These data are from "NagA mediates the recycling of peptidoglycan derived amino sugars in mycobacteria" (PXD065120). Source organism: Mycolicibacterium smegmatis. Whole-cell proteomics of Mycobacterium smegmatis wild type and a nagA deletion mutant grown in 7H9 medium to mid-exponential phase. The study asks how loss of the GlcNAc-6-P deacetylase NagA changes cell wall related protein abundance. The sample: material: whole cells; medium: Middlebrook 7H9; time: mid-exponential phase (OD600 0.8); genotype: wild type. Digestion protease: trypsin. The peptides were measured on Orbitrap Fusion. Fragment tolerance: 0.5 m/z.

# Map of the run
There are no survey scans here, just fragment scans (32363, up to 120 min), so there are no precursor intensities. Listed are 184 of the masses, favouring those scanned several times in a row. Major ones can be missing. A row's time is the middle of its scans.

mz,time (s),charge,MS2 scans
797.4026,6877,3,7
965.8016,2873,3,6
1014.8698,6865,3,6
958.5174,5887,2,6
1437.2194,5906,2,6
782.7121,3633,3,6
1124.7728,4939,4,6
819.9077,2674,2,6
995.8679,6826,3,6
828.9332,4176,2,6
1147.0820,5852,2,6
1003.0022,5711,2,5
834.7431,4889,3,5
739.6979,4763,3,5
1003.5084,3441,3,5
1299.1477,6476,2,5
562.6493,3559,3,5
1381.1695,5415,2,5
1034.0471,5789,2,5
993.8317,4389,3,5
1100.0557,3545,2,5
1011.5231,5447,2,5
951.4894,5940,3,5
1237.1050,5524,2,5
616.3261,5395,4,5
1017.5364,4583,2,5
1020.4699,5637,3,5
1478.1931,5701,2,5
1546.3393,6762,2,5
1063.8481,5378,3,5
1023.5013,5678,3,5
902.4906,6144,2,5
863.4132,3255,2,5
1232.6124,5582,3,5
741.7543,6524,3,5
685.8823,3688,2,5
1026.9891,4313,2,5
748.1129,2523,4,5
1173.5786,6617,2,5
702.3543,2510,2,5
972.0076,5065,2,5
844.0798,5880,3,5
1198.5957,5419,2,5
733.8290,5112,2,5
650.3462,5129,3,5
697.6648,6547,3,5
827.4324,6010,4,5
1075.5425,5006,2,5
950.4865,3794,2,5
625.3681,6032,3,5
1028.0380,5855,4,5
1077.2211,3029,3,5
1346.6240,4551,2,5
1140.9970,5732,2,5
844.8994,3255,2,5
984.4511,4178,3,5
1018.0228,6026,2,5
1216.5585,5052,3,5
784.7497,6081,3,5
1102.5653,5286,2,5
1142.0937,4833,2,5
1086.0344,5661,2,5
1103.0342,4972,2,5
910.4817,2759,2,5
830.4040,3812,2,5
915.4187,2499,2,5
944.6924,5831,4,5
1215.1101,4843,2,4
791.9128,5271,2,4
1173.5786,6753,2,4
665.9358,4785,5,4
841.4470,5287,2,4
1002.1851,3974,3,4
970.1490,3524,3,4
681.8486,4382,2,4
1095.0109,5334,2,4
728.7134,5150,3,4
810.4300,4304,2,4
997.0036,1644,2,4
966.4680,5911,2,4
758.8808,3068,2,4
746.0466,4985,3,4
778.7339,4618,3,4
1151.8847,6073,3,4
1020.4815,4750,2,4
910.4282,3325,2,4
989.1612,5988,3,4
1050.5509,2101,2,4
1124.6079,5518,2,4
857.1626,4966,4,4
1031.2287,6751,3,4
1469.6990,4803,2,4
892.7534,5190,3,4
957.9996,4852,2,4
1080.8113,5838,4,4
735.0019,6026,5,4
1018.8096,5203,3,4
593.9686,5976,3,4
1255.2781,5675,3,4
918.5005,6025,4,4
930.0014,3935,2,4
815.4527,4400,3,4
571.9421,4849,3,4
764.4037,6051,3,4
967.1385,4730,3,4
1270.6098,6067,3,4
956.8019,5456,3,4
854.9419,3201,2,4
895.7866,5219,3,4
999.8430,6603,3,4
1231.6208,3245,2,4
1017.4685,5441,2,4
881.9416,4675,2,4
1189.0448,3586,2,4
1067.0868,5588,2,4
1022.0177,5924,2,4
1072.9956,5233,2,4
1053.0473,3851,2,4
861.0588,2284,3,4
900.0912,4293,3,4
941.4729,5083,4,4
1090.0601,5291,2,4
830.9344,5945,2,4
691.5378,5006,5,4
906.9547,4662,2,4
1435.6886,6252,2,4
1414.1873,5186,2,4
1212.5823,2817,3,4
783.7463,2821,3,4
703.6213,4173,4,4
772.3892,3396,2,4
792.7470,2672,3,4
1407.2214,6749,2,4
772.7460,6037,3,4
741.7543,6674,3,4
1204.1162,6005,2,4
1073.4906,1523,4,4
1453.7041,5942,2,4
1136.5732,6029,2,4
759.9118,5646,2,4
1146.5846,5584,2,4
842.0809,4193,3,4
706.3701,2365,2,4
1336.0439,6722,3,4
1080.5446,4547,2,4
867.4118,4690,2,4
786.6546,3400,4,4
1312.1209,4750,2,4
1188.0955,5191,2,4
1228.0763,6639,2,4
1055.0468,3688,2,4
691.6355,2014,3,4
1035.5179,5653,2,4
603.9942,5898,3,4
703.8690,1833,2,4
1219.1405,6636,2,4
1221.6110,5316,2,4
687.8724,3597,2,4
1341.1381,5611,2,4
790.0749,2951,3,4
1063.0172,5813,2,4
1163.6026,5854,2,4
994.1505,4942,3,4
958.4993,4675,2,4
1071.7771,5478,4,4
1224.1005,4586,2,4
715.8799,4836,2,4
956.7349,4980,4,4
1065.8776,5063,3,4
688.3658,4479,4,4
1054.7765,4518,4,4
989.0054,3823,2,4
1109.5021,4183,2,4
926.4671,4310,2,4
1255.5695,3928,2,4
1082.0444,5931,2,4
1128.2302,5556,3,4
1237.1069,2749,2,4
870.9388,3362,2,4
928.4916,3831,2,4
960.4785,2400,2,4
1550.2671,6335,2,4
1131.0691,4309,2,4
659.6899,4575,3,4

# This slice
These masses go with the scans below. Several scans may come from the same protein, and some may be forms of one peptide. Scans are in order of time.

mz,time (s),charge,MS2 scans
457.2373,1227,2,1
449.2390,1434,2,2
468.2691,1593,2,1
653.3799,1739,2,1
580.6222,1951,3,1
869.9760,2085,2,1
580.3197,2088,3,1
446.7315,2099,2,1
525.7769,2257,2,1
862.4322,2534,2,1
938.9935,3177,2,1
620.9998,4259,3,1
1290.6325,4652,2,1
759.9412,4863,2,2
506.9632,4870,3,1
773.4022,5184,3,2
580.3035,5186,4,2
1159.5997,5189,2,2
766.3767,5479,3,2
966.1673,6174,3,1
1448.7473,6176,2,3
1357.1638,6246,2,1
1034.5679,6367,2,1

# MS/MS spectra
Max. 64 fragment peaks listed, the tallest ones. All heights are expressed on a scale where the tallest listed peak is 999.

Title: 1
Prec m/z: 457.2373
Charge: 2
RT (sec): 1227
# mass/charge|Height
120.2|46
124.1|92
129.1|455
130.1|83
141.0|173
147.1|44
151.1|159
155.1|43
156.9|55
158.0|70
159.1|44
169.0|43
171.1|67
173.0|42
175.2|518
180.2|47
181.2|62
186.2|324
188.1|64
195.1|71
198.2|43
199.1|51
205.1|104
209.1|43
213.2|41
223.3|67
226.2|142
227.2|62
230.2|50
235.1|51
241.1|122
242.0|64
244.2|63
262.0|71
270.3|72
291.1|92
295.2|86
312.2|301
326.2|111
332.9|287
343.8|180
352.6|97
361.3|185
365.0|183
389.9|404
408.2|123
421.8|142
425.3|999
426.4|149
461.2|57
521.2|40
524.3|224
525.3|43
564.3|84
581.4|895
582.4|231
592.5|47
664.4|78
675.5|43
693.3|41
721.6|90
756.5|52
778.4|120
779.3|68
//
Rank 1: AGGM[Oxidation]GVLHR
Confidence in the match: firm
Next best: n/a
From: Inosine-5'-monophosphate dehydrogenase (guaB, I7G4D6)
Peak identities:
mz,ion
425.3,y3
581.4,y5
175.2,y1
129.1,b2
186.2,b3
312.2,y2
582.4,y5 13C
524.3,y4
365.0,y6²⁺
426.4,y3 13C
421.8,y8²⁺
408.2,y3-NH3
291.1,y5²⁺
295.2,y2-NH3
564.3,y5-NH3
461.2,a6
525.3,y4 13C

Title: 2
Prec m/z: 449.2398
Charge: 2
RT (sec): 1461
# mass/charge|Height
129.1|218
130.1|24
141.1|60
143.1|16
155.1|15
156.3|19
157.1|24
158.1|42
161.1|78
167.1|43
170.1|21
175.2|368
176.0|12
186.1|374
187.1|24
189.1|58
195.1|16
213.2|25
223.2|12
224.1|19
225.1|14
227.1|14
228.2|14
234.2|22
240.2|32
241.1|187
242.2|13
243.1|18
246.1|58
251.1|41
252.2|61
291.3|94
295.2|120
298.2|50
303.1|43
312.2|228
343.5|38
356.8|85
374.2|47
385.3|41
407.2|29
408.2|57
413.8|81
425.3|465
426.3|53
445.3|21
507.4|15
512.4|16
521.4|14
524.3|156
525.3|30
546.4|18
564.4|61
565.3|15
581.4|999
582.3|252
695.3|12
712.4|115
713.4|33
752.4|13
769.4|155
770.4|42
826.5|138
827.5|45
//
Compared with scan 1, this peptide measures about 16.00 Da lighter. The peaks in common include that scan's b2, b3, y1, y2, y3, y4, y5 and y5²⁺. Moved by the same mass, divided by the ion's charge: scan 1's y6²⁺ to 356.8, y8²⁺ to 413.8.
Rank 1: AGGMGVLHR
Confidence in the match: firm
Next best: n/a
From: Inosine-5'-monophosphate dehydrogenase (guaB, I7G4D6)
Peak identities:
mz,ion
581.4,y5
425.3,y3
186.1,b3
175.2,y1
582.3,y5 13C
312.2,y2
129.1,b2
524.3,y4
769.4,y7
826.5,y8
295.2,y2-NH3
712.4,y6
291.3,y5²⁺
356.8,y6²⁺
413.8,y8²⁺
564.4,y5-NH3
408.2,y3-NH3
426.3,y3 13C
374.2,b5
827.5,y8 13C
770.4,y7 13C
385.3,y7²⁺
713.4,y6 13C
525.3,y4 13C
407.2,y3-H2O
157.1,y1-H2O
445.3,a6
565.3,y5-NH3 13C

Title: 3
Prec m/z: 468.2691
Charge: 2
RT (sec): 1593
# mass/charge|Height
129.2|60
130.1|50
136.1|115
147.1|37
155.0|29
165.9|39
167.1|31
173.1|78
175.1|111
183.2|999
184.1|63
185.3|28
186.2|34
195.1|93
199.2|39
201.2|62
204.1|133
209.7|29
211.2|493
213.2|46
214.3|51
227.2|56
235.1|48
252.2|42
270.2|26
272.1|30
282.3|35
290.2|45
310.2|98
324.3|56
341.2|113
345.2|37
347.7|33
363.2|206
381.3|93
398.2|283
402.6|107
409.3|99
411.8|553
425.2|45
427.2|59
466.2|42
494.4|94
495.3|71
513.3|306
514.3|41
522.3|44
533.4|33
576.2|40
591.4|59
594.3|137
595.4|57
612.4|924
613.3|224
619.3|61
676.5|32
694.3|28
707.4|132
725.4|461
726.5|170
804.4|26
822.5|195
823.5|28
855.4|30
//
Rank 1: LPIVDGHGK
Confidence in the match: firm
Next best: n/a
From: Inosine-5'-monophosphate dehydrogenase (guaB, I7G4D6)
Peak identities:
mz,ion
183.2,a2
612.4,y6
411.8,y8²⁺
211.2,b2
725.4,y7
513.3,y5
398.2,y4
613.3,y6 13C
363.2,y7²⁺
822.5,y8
726.5,y7 13C
594.3,y6-H2O
204.1,y2
707.4,y7-H2O
341.2,y3
381.3,y4-NH3
129.2,y1-H2O
324.3,b3
514.3,y5 13C
147.1,y1
823.5,y8 13C
804.4,y8-H2O

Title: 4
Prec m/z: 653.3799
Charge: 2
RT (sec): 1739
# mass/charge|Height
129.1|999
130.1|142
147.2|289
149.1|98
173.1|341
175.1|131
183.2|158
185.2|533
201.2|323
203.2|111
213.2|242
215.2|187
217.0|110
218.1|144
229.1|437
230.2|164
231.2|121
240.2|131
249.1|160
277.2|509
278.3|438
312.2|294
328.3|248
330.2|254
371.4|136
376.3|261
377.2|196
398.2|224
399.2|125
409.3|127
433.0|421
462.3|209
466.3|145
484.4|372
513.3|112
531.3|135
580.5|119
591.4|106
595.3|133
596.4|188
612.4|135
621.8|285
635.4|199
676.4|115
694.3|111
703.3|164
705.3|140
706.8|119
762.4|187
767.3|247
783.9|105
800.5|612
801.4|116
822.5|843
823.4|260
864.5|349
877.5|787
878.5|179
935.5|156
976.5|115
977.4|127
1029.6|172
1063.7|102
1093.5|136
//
Against scan 3, this peptide measures about 370.22 Da heavier. The peaks in common include that scan's y1, y4, y5, y6 and y8. Shifted by that mass: scan 3's b3 to 694.3 (b6 here).
Rank 1: IEKLPIVDGHGK
Confidence in the match: firm
Next best: n/a
From: Inosine-5'-monophosphate dehydrogenase (guaB, I7G4D6)
Peak identities:
mz,ion
129.1,y1-H2O
822.5,y8
484.4,b4
147.2,y1
823.4,y8 13C
398.2,y4
215.2,a2
935.5,y9
466.3,b4-H2O
371.4,b3
612.4,y6
595.3,y6-NH3
676.4,b6-H2O
513.3,y5
694.3,b6
1063.7,y10

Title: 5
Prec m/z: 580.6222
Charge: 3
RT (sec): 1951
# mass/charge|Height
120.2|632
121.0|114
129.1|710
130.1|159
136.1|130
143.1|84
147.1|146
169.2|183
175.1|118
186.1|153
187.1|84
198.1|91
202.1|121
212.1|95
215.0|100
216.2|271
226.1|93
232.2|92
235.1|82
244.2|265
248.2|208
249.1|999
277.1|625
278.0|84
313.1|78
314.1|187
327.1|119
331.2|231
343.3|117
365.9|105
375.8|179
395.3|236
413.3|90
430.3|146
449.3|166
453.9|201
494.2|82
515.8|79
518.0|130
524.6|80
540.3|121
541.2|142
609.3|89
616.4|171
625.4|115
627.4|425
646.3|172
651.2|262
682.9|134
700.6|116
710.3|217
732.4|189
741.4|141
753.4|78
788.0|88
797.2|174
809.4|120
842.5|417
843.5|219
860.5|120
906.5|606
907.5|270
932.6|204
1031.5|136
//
Rank 1: FEVDQSKPVSEVM[Oxidation]TK
Confidence in the match: firm
Next best: n/a
From: Inosine-5'-monophosphate dehydrogenase (guaB, I7G4D6)
Peak identities:
mz,ion
249.1,a2
129.1,y1-H2O
120.2,imm(F)
277.1,b2
906.5,y8
907.5,y8 13C
395.3,y3
710.3,y6
248.2,y2
453.9,y8²⁺
732.4,y13²⁺
797.2,y14²⁺ or b14²⁺
147.1,y1
682.9,y12²⁺
518.0,y9²⁺
809.4,y7
625.4,y11²⁺
198.1,y3²⁺
494.2,y4
515.8,b9²⁺

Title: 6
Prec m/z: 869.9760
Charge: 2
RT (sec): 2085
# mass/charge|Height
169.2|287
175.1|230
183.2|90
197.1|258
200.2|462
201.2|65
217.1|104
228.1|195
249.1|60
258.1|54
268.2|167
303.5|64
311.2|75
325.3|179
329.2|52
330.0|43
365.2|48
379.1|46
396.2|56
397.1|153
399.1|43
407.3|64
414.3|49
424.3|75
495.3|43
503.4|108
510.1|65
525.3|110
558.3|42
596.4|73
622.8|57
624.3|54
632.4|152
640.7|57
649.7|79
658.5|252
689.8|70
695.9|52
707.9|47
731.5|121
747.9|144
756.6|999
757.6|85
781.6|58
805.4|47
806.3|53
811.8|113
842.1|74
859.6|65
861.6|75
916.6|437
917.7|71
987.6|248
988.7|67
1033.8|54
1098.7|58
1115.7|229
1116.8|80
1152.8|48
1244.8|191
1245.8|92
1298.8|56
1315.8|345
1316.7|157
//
Rank 1: NLPVAEQAGQVETVKR
Confidence in the match: firm
Next best: n/a
From: Inosine-5'-monophosphate dehydrogenase (guaB, I7G4D6)
Peak identities:
mz,ion
756.6,y14²⁺
200.2,a2
916.6,y8
1315.8,y12
658.5,y12²⁺
987.6,y9
175.1,y1
1115.7,y10
228.1,b2
1244.8,y11
325.3,b3
1316.7,y12 13C
632.4,y5
731.5,y6
503.4,y4
1245.8,y11 13C
1116.8,y10 13C
424.3,b4
596.4,a6
917.7,y8 13C
988.7,y9 13C
859.6,y7
407.3,b4-NH3
1098.7,y10-NH3
1298.8,y12-NH3
624.3,b6
707.9,y13²⁺
495.3,b5
558.3,y10²⁺

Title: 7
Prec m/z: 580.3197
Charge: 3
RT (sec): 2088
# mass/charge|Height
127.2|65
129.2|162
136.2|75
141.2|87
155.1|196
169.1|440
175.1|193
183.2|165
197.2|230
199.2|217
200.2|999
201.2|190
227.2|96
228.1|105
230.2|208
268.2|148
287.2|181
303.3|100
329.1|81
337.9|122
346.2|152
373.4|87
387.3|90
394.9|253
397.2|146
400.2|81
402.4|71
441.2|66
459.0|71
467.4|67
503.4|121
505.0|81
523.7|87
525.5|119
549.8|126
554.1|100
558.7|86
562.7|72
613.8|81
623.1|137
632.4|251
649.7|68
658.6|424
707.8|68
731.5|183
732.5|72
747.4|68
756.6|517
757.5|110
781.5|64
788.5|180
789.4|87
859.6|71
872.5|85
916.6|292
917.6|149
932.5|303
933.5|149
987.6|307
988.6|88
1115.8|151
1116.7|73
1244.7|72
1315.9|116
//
The same neutral mass as scan 6, at another charge and at about the same time. Shared peaks include scan 6's y8, y9, y10, y10²⁺, y11, y12²⁺, y13²⁺ and y14²⁺.
Rank 1: NLPVAEQAGQVETVKR
Confidence in the match: firm
Next best: n/a
From: Inosine-5'-monophosphate dehydrogenase (guaB, I7G4D6)
Peak identities:
mz,ion
200.2,a2
756.6,y14²⁺
658.6,y12²⁺
987.6,y9
916.6,y8
632.4,y5
175.1,y1
731.5,y6
1115.8,y10
917.6,y8 13C
623.1,y11²⁺
503.4,y4
228.1,b2
303.3,y2
988.6,y9 13C
558.7,y10²⁺
505.0,b10²⁺ or y14³⁺
1116.7,y10 13C
732.5,y6 13C
1244.7,y11
402.4,y3
459.0,y8²⁺
859.6,y7
747.4,y14-H2O²⁺
707.8,y13²⁺

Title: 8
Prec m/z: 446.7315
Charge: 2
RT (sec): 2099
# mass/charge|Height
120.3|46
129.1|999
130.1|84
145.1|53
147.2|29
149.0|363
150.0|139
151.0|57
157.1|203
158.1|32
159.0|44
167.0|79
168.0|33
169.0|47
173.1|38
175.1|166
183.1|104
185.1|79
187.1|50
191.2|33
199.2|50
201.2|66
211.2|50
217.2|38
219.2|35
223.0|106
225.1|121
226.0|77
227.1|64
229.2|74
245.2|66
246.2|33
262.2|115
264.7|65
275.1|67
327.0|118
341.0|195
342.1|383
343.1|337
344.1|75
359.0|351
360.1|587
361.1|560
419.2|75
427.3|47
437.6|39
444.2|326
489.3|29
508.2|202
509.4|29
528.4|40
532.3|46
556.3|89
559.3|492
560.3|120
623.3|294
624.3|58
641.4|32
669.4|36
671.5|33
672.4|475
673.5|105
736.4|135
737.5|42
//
Rank 1: GVLDM[Oxidation]VSR
Confidence in the match: firm
Next best: n/a
From: Inosine-5'-monophosphate dehydrogenase (guaB, I7G4D6)
Peak identities:
mz,ion
129.1,a2
623.3,y5
157.1,b2
508.2,y4
175.1,y1
736.4,y6
262.2,y2
245.2,y2-NH3
624.3,y5 13C
532.3,b5
737.5,y6 13C
509.4,y4 13C

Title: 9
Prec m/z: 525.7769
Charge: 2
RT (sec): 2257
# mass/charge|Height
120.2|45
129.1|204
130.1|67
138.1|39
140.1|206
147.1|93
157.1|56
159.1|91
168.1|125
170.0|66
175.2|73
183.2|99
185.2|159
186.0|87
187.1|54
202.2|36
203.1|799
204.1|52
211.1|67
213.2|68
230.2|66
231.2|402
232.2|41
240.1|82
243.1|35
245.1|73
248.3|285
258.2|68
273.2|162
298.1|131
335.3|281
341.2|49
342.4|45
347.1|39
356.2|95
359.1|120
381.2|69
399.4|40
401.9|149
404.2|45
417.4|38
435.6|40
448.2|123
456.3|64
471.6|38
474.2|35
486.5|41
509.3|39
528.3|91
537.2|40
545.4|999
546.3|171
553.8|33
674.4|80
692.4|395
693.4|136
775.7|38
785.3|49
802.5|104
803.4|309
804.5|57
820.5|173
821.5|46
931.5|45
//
Rank 1: TEQFPLSTK
Confidence in the match: firm
Next best: n/a
From: Inosine-5'-monophosphate dehydrogenase (guaB, I7G4D6)
Peak identities:
mz,ion
545.4,y5
203.1,a2
231.2,b2
692.4,y6
803.4,b7
248.3,y2
335.3,y3
129.1,y1-H2O
820.5,y7
546.3,y5 13C
273.2,y5²⁺
401.9,y7-H2O²⁺
693.4,y6 13C
448.2,y4
359.1,b3
802.5,y7-H2O
147.1,y1
674.4,y6-H2O
213.2,b2-H2O
230.2,y2-H2O
804.5,b7 13C
341.2,b3-H2O
821.5,y7 13C
931.5,y8-H2O
120.2,imm(F)

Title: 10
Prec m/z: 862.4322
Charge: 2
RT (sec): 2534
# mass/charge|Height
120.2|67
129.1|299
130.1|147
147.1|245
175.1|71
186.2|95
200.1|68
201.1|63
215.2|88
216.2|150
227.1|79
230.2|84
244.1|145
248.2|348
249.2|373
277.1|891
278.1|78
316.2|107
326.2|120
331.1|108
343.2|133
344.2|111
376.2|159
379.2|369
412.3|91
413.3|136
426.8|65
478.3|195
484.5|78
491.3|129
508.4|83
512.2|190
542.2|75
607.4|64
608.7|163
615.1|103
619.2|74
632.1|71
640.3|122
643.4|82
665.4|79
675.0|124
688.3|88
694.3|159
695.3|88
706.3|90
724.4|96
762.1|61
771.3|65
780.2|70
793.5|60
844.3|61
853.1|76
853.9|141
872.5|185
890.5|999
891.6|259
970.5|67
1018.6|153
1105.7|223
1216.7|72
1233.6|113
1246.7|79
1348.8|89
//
Relative to scan 5, this peptide measures about 15.99 Da lighter. Shared peaks include that scan's b2, y1 and y2. Moved by the same mass: scan 5's y3 to 379.2, y4 to 478.3, y6 to 694.3, y7 to 793.5, y8 to 890.5.
Rank 1: FEVDQSKPVSEVMTK
Confidence in the match: firm
Next best: n/a
From: Inosine-5'-monophosphate dehydrogenase (guaB, I7G4D6)
Peak identities:
mz,ion
890.5,y8
277.1,b2
249.2,a2
379.2,y3
248.2,y2
129.1,y1-H2O
891.6,y8 13C
147.1,y1
1105.7,y10
478.3,y4
872.5,y8-H2O
694.3,y6
376.2,b3
1018.6,y9
491.3,b4
675.0,y12²⁺
1233.6,y11
724.4,y13²⁺
706.3,b6
1348.8,y12
688.3,b6-H2O
695.3,y6 13C
230.2,y2-H2O
1246.7,b11
619.2,b5
1216.7,y11-NH3
607.4,y5
793.5,y7

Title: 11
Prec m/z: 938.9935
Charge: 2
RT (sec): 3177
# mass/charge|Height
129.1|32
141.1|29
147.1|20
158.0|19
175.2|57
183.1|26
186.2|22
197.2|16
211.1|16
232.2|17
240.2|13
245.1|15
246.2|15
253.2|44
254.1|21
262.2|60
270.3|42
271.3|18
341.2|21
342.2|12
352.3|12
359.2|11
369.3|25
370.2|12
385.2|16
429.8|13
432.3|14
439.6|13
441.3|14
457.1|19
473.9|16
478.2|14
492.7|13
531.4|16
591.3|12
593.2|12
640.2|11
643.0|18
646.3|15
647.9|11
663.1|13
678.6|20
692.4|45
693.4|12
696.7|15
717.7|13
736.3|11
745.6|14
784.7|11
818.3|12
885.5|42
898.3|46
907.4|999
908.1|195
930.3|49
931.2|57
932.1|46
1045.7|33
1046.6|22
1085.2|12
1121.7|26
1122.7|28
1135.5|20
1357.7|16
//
Rank 1: LRVPLVSSAM[Oxidation]DTVTESR
Confidence in the match: good
Next best: n/a
From: Inosine-5'-monophosphate dehydrogenase (guaB, I7G4D6)
Peak identities:
mz,ion
262.2,y2
175.2,y1
692.4,y6
253.2,b2-NH3
270.3,b2
369.3,b3
341.2,a3
678.6,b6
693.4,y6 13C

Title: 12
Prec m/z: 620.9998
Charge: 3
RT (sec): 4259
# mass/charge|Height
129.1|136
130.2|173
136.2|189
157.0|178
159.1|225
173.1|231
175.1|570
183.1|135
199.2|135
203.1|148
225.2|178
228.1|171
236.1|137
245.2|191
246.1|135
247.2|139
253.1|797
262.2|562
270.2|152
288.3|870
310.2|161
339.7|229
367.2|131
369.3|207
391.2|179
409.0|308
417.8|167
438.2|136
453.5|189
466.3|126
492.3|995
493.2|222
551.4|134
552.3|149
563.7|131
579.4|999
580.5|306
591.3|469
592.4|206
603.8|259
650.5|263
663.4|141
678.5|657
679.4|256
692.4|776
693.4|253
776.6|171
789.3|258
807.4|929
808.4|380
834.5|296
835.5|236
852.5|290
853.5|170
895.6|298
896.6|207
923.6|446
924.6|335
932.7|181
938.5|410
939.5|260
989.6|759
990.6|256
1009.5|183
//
Relative to scan 11, this peptide measures about 15.99 Da lighter. Shared peaks include scan 11's b2, b3, b6, y1, y2 and y6.
Rank 1: LRVPLVSSAMDTVTESR
Confidence in the match: firm
Next best: n/a
From: Inosine-5'-monophosphate dehydrogenase (guaB, I7G4D6)
Peak identities:
mz,ion
579.4,b5
492.3,y4
807.4,y7
692.4,y6
678.5,b6
175.1,y1
262.2,y2
591.3,y5
923.6,b9
938.5,y8
808.4,y7 13C
924.6,b9 13C
580.5,b5 13C
852.5,b8
650.5,a6
939.5,y8 13C
679.4,b6 13C
693.4,y6 13C
493.2,y4 13C
369.3,b3
245.2,y2-NH3
453.5,b9-H2O²⁺
1009.5,y9
391.2,y3
853.5,b8 13C
417.8,b8-H2O²⁺
270.2,b2
551.4,a5
466.3,b4

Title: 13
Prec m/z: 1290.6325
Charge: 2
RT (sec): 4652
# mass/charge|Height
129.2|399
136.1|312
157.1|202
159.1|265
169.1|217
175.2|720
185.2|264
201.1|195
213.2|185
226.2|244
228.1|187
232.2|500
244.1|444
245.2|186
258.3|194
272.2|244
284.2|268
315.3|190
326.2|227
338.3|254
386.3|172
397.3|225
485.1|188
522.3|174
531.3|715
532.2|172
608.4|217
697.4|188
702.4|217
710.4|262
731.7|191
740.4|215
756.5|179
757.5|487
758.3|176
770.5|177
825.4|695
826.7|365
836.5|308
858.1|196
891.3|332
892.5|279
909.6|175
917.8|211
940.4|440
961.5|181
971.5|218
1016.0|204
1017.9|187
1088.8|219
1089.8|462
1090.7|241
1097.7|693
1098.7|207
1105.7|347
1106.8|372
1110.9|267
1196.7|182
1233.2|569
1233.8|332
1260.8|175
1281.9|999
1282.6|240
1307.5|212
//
Rank 1: DRYFQDDVLSEDKLVPEGIEGR
Confidence in the match: firm
Next best: n/a
From: Inosine-5'-monophosphate dehydrogenase (guaB, I7G4D6)
Peak identities:
mz,ion
1281.9,prec-H2O²⁺
175.2,y1
531.3,y5
825.4,b6
1097.7,y10
1233.2,y21²⁺
232.2,y2
757.5,y7
244.1,a2
940.4,b7
136.1,imm(Y)
710.4,b5
272.2,b2
740.4,y7-NH3
1098.7,y10 13C
157.1,y1-H2O
758.3,y7 13C
532.2,y5 13C

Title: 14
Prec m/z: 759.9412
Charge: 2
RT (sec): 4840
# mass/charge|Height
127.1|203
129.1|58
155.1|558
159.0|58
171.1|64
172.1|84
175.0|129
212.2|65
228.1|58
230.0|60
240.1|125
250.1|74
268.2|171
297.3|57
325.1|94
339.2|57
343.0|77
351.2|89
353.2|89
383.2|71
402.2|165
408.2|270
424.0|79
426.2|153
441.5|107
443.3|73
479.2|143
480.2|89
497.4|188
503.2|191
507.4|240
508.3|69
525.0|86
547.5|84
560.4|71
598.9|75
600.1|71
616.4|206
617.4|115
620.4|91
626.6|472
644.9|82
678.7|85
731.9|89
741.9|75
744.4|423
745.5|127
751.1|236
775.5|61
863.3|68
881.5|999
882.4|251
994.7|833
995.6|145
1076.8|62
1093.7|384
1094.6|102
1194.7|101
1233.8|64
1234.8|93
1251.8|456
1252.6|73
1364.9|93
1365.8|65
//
Rank 1: GPLGTVIHQLTGGLR
Confidence in the match: firm
Next best: n/a
From: Inosine-5'-monophosphate dehydrogenase (guaB, I7G4D6)
Peak identities:
mz,ion
881.5,y8
994.7,y9
155.1,b2
626.6,y12²⁺
1251.8,y12
744.4,y7
1093.7,y10
408.2,b5-H2O
882.4,y8 13C
507.4,b6-H2O
751.1,prec-H2O²⁺
616.4,y6
127.1,a2
503.2,y5
497.4,a6
268.2,b3
402.2,y4
426.2,b5
995.6,y9 13C
175.0,y1
745.5,y7 13C
240.1,a3
441.5,y8²⁺
1094.6,y10 13C
1194.7,y11
325.1,b4
1364.9,y13
620.4,b7-H2O
731.9,y14²⁺
547.5,y10²⁺
250.1,b3-H2O
1252.6,y12 13C
1365.8,y13 13C
1233.8,y12-H2O
1076.8,y10-NH3
775.5,b8
297.3,a4

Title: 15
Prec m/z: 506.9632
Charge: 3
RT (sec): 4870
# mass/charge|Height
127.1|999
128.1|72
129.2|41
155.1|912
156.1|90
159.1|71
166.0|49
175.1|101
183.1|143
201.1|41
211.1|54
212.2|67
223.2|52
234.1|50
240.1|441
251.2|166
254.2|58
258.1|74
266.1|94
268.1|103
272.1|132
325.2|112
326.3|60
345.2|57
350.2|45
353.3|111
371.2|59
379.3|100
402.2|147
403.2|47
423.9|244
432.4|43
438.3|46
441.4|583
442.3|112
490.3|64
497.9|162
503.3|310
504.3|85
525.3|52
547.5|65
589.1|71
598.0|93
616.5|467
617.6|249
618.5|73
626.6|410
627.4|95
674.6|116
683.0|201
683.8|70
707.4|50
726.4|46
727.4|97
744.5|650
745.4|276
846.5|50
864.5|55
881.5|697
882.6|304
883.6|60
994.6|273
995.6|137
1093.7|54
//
The same neutral mass as scan 14, in a different charge state and at about the same time. The peaks in common include scan 14's y6, y7, y8, y8²⁺, y9, y10, y10²⁺ and y12²⁺.
Rank 1: GPLGTVIHQLTGGLR
Confidence in the match: firm
Next best: n/a
From: Inosine-5'-monophosphate dehydrogenase (guaB, I7G4D6)
Peak identities:
mz,ion
127.1,a2
155.1,b2
881.5,y8
744.5,y7
441.4,y8²⁺
616.5,y6
240.1,a3
626.6,y12²⁺
503.3,y5
882.6,y8 13C
745.4,y7 13C
994.6,y9
617.6,y6 13C
683.0,y13²⁺
251.2,b3-NH3
497.9,y9²⁺
402.2,y4
995.6,y9 13C
325.2,b4
268.1,b3
175.1,y1
379.3,b8-H2O²⁺
727.4,y7-NH3
598.0,y11²⁺
504.3,y5 13C
547.5,y10²⁺
345.2,y3
864.5,y8-NH3
1093.7,y10
525.3,b6
403.2,y4 13C
432.4,y8-H2O²⁺

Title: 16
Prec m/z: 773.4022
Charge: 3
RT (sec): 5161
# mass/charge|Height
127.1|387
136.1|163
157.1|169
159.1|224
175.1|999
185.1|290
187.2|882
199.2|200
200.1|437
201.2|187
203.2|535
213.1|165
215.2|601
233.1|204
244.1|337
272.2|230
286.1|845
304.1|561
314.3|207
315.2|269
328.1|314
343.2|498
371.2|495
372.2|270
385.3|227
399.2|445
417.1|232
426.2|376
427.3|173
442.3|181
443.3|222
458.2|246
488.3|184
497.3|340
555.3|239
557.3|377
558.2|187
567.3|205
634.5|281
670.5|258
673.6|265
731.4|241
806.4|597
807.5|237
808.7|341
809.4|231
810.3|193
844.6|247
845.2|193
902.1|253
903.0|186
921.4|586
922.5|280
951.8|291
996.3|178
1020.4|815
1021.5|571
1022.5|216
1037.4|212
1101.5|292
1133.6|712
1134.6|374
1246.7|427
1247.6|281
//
Rank 1: AMTLVDAGVDVLIVDTAHAHNR
Confidence in the match: firm
Next best: n/a
From: Inosine-5'-monophosphate dehydrogenase (guaB, I7G4D6)
Peak identities:
mz,ion
175.1,y1
286.1,b3-H2O
1020.4,y9
1133.6,y10
806.4,y7
921.4,y8
1021.5,y9 13C
304.1,b3
203.2,b2
399.2,b4-H2O
1246.7,y11
426.2,y3
1134.6,y10 13C
497.3,y4
951.8,y18²⁺
185.1,b2-H2O
1247.6,y11 13C
922.5,y8 13C
673.6,y12²⁺
902.1,y17²⁺
844.6,y16²⁺
731.4,a8 or y13²⁺
417.1,b4
272.2,y2-NH3
567.3,y10²⁺
157.1,y1-H2O

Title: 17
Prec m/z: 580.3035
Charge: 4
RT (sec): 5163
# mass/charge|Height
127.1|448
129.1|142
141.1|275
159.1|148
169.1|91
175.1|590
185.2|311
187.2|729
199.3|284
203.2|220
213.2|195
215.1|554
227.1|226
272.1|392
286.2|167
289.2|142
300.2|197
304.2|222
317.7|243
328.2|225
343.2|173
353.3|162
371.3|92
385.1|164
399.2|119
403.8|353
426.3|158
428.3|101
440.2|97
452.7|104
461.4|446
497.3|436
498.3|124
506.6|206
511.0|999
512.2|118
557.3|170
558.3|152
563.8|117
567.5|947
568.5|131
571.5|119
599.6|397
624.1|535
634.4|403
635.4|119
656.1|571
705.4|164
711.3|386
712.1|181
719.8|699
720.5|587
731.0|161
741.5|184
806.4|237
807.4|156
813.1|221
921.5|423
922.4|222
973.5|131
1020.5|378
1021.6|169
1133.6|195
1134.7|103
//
Same neutral mass as scan 16, at another charge and at about the same time. Shared peaks include that scan's y1, y3, y4, y7, y8, y9, y10 and y10²⁺.
Rank 1: AMTLVDAGVDVLIVDTAHAHNR
Confidence in the match: firm
Next best: n/a
From: Inosine-5'-monophosphate dehydrogenase (guaB, I7G4D6)
Peak identities:
mz,ion
511.0,y9²⁺
567.5,y10²⁺
175.1,y1
624.1,y11²⁺
461.4,y8²⁺
497.3,y4
921.5,y8
634.4,y5
272.1,y2-NH3
1020.5,y9
403.8,y7²⁺
317.7,y5²⁺
806.4,y7
304.2,b3
922.4,y8 13C
203.2,b2
1133.6,y10
741.5,b8-H2O
1021.6,y9 13C
286.2,b3-H2O
705.4,y6
353.3,y6²⁺
731.0,y13²⁺
426.3,y3
289.2,y2
973.5,b10
635.4,y5 13C
399.2,b4-H2O
1134.7,y10 13C

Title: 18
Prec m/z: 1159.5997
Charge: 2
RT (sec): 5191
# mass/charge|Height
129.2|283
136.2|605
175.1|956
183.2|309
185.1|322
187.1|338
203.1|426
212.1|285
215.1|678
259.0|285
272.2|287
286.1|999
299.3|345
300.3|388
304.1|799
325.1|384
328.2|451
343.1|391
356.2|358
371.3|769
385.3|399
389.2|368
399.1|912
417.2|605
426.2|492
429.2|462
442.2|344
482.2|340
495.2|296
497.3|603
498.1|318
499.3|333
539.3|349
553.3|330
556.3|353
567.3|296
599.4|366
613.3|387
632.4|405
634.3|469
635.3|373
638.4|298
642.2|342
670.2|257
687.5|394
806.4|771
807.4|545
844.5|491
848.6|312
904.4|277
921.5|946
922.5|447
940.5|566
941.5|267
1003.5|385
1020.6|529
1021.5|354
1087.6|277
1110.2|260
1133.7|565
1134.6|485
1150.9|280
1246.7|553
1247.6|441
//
The same neutral mass as scan 17, at another charge and at about the same time. Shared peaks include scan 17's b3, y3, y4, y5, y7, y8, y9 and y10.
Rank 1: AMTLVDAGVDVLIVDTAHAHNR
Confidence in the match: firm
Next best: n/a
From: Inosine-5'-monophosphate dehydrogenase (guaB, I7G4D6)
Peak identities:
mz,ion
286.1,b3-H2O
175.1,y1 or a2
921.5,y8
304.1,b3
806.4,y7
417.2,b4
497.3,y4
1133.7,y10
1246.7,y11
1020.6,y9
426.2,y3
844.5,y16²⁺
1134.6,y10 13C
634.3,y5
922.5,y8 13C
1247.6,y11 13C
203.1,b2
613.3,b6-H2O
1021.5,y9 13C
185.1,b2-H2O
272.2,y2-NH3
1150.9,prec-H2O²⁺
904.4,y8-NH3

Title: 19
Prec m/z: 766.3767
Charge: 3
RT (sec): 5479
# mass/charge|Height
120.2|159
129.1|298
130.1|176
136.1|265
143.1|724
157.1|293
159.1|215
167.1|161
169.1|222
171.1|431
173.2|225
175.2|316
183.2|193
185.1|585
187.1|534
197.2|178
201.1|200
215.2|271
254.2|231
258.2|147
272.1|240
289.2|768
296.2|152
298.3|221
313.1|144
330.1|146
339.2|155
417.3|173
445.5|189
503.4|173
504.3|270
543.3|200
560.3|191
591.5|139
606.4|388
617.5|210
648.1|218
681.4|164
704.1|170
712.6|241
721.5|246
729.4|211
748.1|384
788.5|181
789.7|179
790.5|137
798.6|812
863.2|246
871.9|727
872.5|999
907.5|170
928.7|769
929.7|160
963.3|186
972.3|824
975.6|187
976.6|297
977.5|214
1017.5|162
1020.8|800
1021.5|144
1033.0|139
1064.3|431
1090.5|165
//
Rank 1: GLSPSIFTAELFSTGNDRDNR
Confidence in the match: firm
Next best: n/a
From: DUF2000 domain-containing protein (MSMEG_2589, A0QVI8)
Peak identities:
mz,ion
972.3,y17²⁺
798.6,y14²⁺
1020.8,y18²⁺
928.7,y16²⁺
289.2,y2
871.9,y15²⁺
143.1,a2
1064.3,y19²⁺
171.1,b2
748.1,y13²⁺
175.2,y1
157.1,y1-H2O
712.6,y12²⁺
648.1,y11²⁺
543.3,y4-NH3
560.3,y4
1017.5,y9-NH3
120.2,imm(F)
258.2,b3
591.5,y10²⁺

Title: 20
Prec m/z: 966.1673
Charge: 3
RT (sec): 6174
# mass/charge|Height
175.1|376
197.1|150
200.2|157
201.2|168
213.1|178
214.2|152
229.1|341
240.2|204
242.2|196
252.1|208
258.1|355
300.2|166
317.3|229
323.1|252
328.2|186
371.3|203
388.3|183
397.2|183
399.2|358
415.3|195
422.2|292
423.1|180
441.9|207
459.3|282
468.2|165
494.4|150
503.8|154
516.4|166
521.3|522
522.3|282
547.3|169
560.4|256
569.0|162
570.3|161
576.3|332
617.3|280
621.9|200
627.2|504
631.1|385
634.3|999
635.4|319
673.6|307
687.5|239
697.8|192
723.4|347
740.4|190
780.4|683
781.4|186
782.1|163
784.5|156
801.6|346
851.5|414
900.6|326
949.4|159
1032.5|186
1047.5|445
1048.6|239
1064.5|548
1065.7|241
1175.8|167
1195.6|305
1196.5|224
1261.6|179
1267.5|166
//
Rank 1: AAMGYTGSATIEQLQQAQFVQITAAGLK
Confidence in the match: good
Next best: n/a
From: Inosine-5'-monophosphate dehydrogenase (guaB, I7G4D6)
Peak identities:
mz,ion
634.3,b7-H2O
1047.5,y10
801.6,y8
900.6,y9
635.4,b7-H2O 13C
673.6,y7
459.3,y5
560.4,y6
317.3,y3
371.3,y4-NH3
242.2,y2-H2O
697.8,b14²⁺
388.3,y4
1175.8,y11
300.2,y3-NH3
784.5,y8-NH3
494.4,b5

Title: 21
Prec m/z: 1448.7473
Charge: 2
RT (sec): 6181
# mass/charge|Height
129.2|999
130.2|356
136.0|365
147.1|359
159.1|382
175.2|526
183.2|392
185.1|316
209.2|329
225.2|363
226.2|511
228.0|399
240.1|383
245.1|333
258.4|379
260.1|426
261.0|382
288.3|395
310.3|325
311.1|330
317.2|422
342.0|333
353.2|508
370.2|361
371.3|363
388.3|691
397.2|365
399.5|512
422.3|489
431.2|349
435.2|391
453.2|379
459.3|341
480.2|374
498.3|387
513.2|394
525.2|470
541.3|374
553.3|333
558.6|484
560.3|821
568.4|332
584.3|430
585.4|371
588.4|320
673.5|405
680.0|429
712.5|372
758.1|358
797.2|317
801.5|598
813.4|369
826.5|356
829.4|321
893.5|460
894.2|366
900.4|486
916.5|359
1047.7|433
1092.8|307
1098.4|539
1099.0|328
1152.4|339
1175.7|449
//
Same neutral mass as scan 20, in a different charge state and at about the same time. Shared peaks include that scan's y4, y5, y6, y7, y8, y9, y10 and y11.
Rank 1: AAMGYTGSATIEQLQQAQFVQITAAGLK
Confidence in the match: good
Next best: n/a
From: Inosine-5'-monophosphate dehydrogenase (guaB, I7G4D6)
Peak identities:
mz,ion
560.3,y6
388.3,y4
801.5,y8
900.4,y9
1175.7,y11
1047.7,y10
260.1,y2
317.2,y3
673.5,y7
136.0,imm(Y)
370.2,y4-H2O
147.1,y1
459.3,y5

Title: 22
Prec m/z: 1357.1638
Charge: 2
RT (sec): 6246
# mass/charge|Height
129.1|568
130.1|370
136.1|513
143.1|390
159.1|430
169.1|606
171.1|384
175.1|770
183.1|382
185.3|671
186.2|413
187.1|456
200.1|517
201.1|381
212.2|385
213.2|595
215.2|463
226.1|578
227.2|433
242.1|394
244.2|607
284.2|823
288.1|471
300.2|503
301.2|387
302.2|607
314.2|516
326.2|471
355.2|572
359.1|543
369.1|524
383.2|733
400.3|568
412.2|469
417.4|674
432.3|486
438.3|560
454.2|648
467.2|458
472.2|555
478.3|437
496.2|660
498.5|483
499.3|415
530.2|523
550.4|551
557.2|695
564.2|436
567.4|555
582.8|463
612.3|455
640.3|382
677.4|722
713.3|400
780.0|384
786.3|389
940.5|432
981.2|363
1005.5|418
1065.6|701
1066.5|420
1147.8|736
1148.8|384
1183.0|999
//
Rank 1: GLITEAGTDPDTGATTFATTDLFLER
Confidence in the match: good
Next best: n/a
From: Transcriptional regulator (MSMEG_3741, A0QYQ2)
Peak identities:
mz,ion
284.2,b3
175.1,y1
677.4,y5
1065.6,y9
417.4,y3
496.2,b5-H2O
567.4,b6-H2O
564.2,y4
1066.5,y9 13C
143.1,a2
171.1,b2

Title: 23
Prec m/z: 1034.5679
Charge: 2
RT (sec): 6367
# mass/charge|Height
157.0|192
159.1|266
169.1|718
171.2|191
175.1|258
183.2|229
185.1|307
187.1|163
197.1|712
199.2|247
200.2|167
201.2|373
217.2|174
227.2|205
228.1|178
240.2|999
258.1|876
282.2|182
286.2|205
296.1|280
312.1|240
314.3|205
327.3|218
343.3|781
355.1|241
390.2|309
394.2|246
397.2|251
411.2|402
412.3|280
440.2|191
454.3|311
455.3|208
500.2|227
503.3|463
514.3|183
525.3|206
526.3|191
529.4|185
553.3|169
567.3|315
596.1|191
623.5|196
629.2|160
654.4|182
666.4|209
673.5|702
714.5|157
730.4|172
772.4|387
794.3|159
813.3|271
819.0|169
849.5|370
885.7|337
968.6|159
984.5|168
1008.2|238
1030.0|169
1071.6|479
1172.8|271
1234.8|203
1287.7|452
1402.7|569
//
Rank 1: ISGLPVVDDTGELVGIITNR
Confidence in the match: firm
Next best: n/a
From: Inosine-5'-monophosphate dehydrogenase (guaB, I7G4D6)
Peak identities:
mz,ion
240.2,b3-H2O
258.1,b3
343.3,a4
673.5,y6
1402.7,y13
1071.6,y10
503.3,y4
1287.7,y12
772.4,y7
201.2,b2
849.5,y16²⁺
885.7,y8
567.3,b6
390.2,y3
1172.8,y11
175.1,y1
183.2,b2-H2O
666.4,b7
157.0,y1-H2O

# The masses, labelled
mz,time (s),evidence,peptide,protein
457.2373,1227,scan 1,AGGM[Oxidation]GVLHR,guaB
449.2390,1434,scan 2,AGGMGVLHR,guaB
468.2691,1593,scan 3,LPIVDGHGK,guaB
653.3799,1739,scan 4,IEKLPIVDGHGK,guaB
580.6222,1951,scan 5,FEVDQSKPVSEVM[Oxidation]TK,guaB
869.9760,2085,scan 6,NLPVAEQAGQVETVKR,guaB
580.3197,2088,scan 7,NLPVAEQAGQVETVKR,guaB
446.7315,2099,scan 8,GVLDM[Oxidation]VSR,guaB
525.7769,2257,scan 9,TEQFPLSTK,guaB
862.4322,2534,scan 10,FEVDQSKPVSEVMTK,guaB
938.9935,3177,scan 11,LRVPLVSSAM[Oxidation]DTVTESR,guaB
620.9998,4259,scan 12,LRVPLVSSAMDTVTESR,guaB
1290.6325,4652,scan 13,DRYFQDDVLSEDKLVPEGIEGR,guaB
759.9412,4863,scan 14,GPLGTVIHQLTGGLR,guaB
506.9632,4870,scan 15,GPLGTVIHQLTGGLR,guaB
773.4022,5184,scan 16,AMTLVDAGVDVLIVDTAHAHNR,guaB
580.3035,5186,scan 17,AMTLVDAGVDVLIVDTAHAHNR,guaB
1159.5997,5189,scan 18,AMTLVDAGVDVLIVDTAHAHNR,guaB
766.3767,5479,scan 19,GLSPSIFTAELFSTGNDRDNR,DUF2000 domain-containing protein (A0QVI8)
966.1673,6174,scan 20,AAMGYTGSATIEQLQQAQFVQITAAGLK,guaB
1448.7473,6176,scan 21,AAMGYTGSATIEQLQQAQFVQITAAGLK,guaB
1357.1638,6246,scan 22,GLITEAGTDPDTGATTFATTDLFLER,Transcriptional regulator (A0QYQ2)
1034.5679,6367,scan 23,ISGLPVVDDTGELVGIITNR,guaB

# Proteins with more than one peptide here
- Scans 1, 2, 3, 4, 5, 6, 7, 8, 9, 10, 11, 12, 13, 14, 15, 16, 17, 18, 20, 21 and 23: 13 peptides of Inosine-5'-monophosphate dehydrogenase (guaB, I7G4D6). These scans cover residues 111-127, 135-159, 189-208, 212-226, 250-261, 274-282, 304-333, 477-498 and 503-545 of its 564 residues.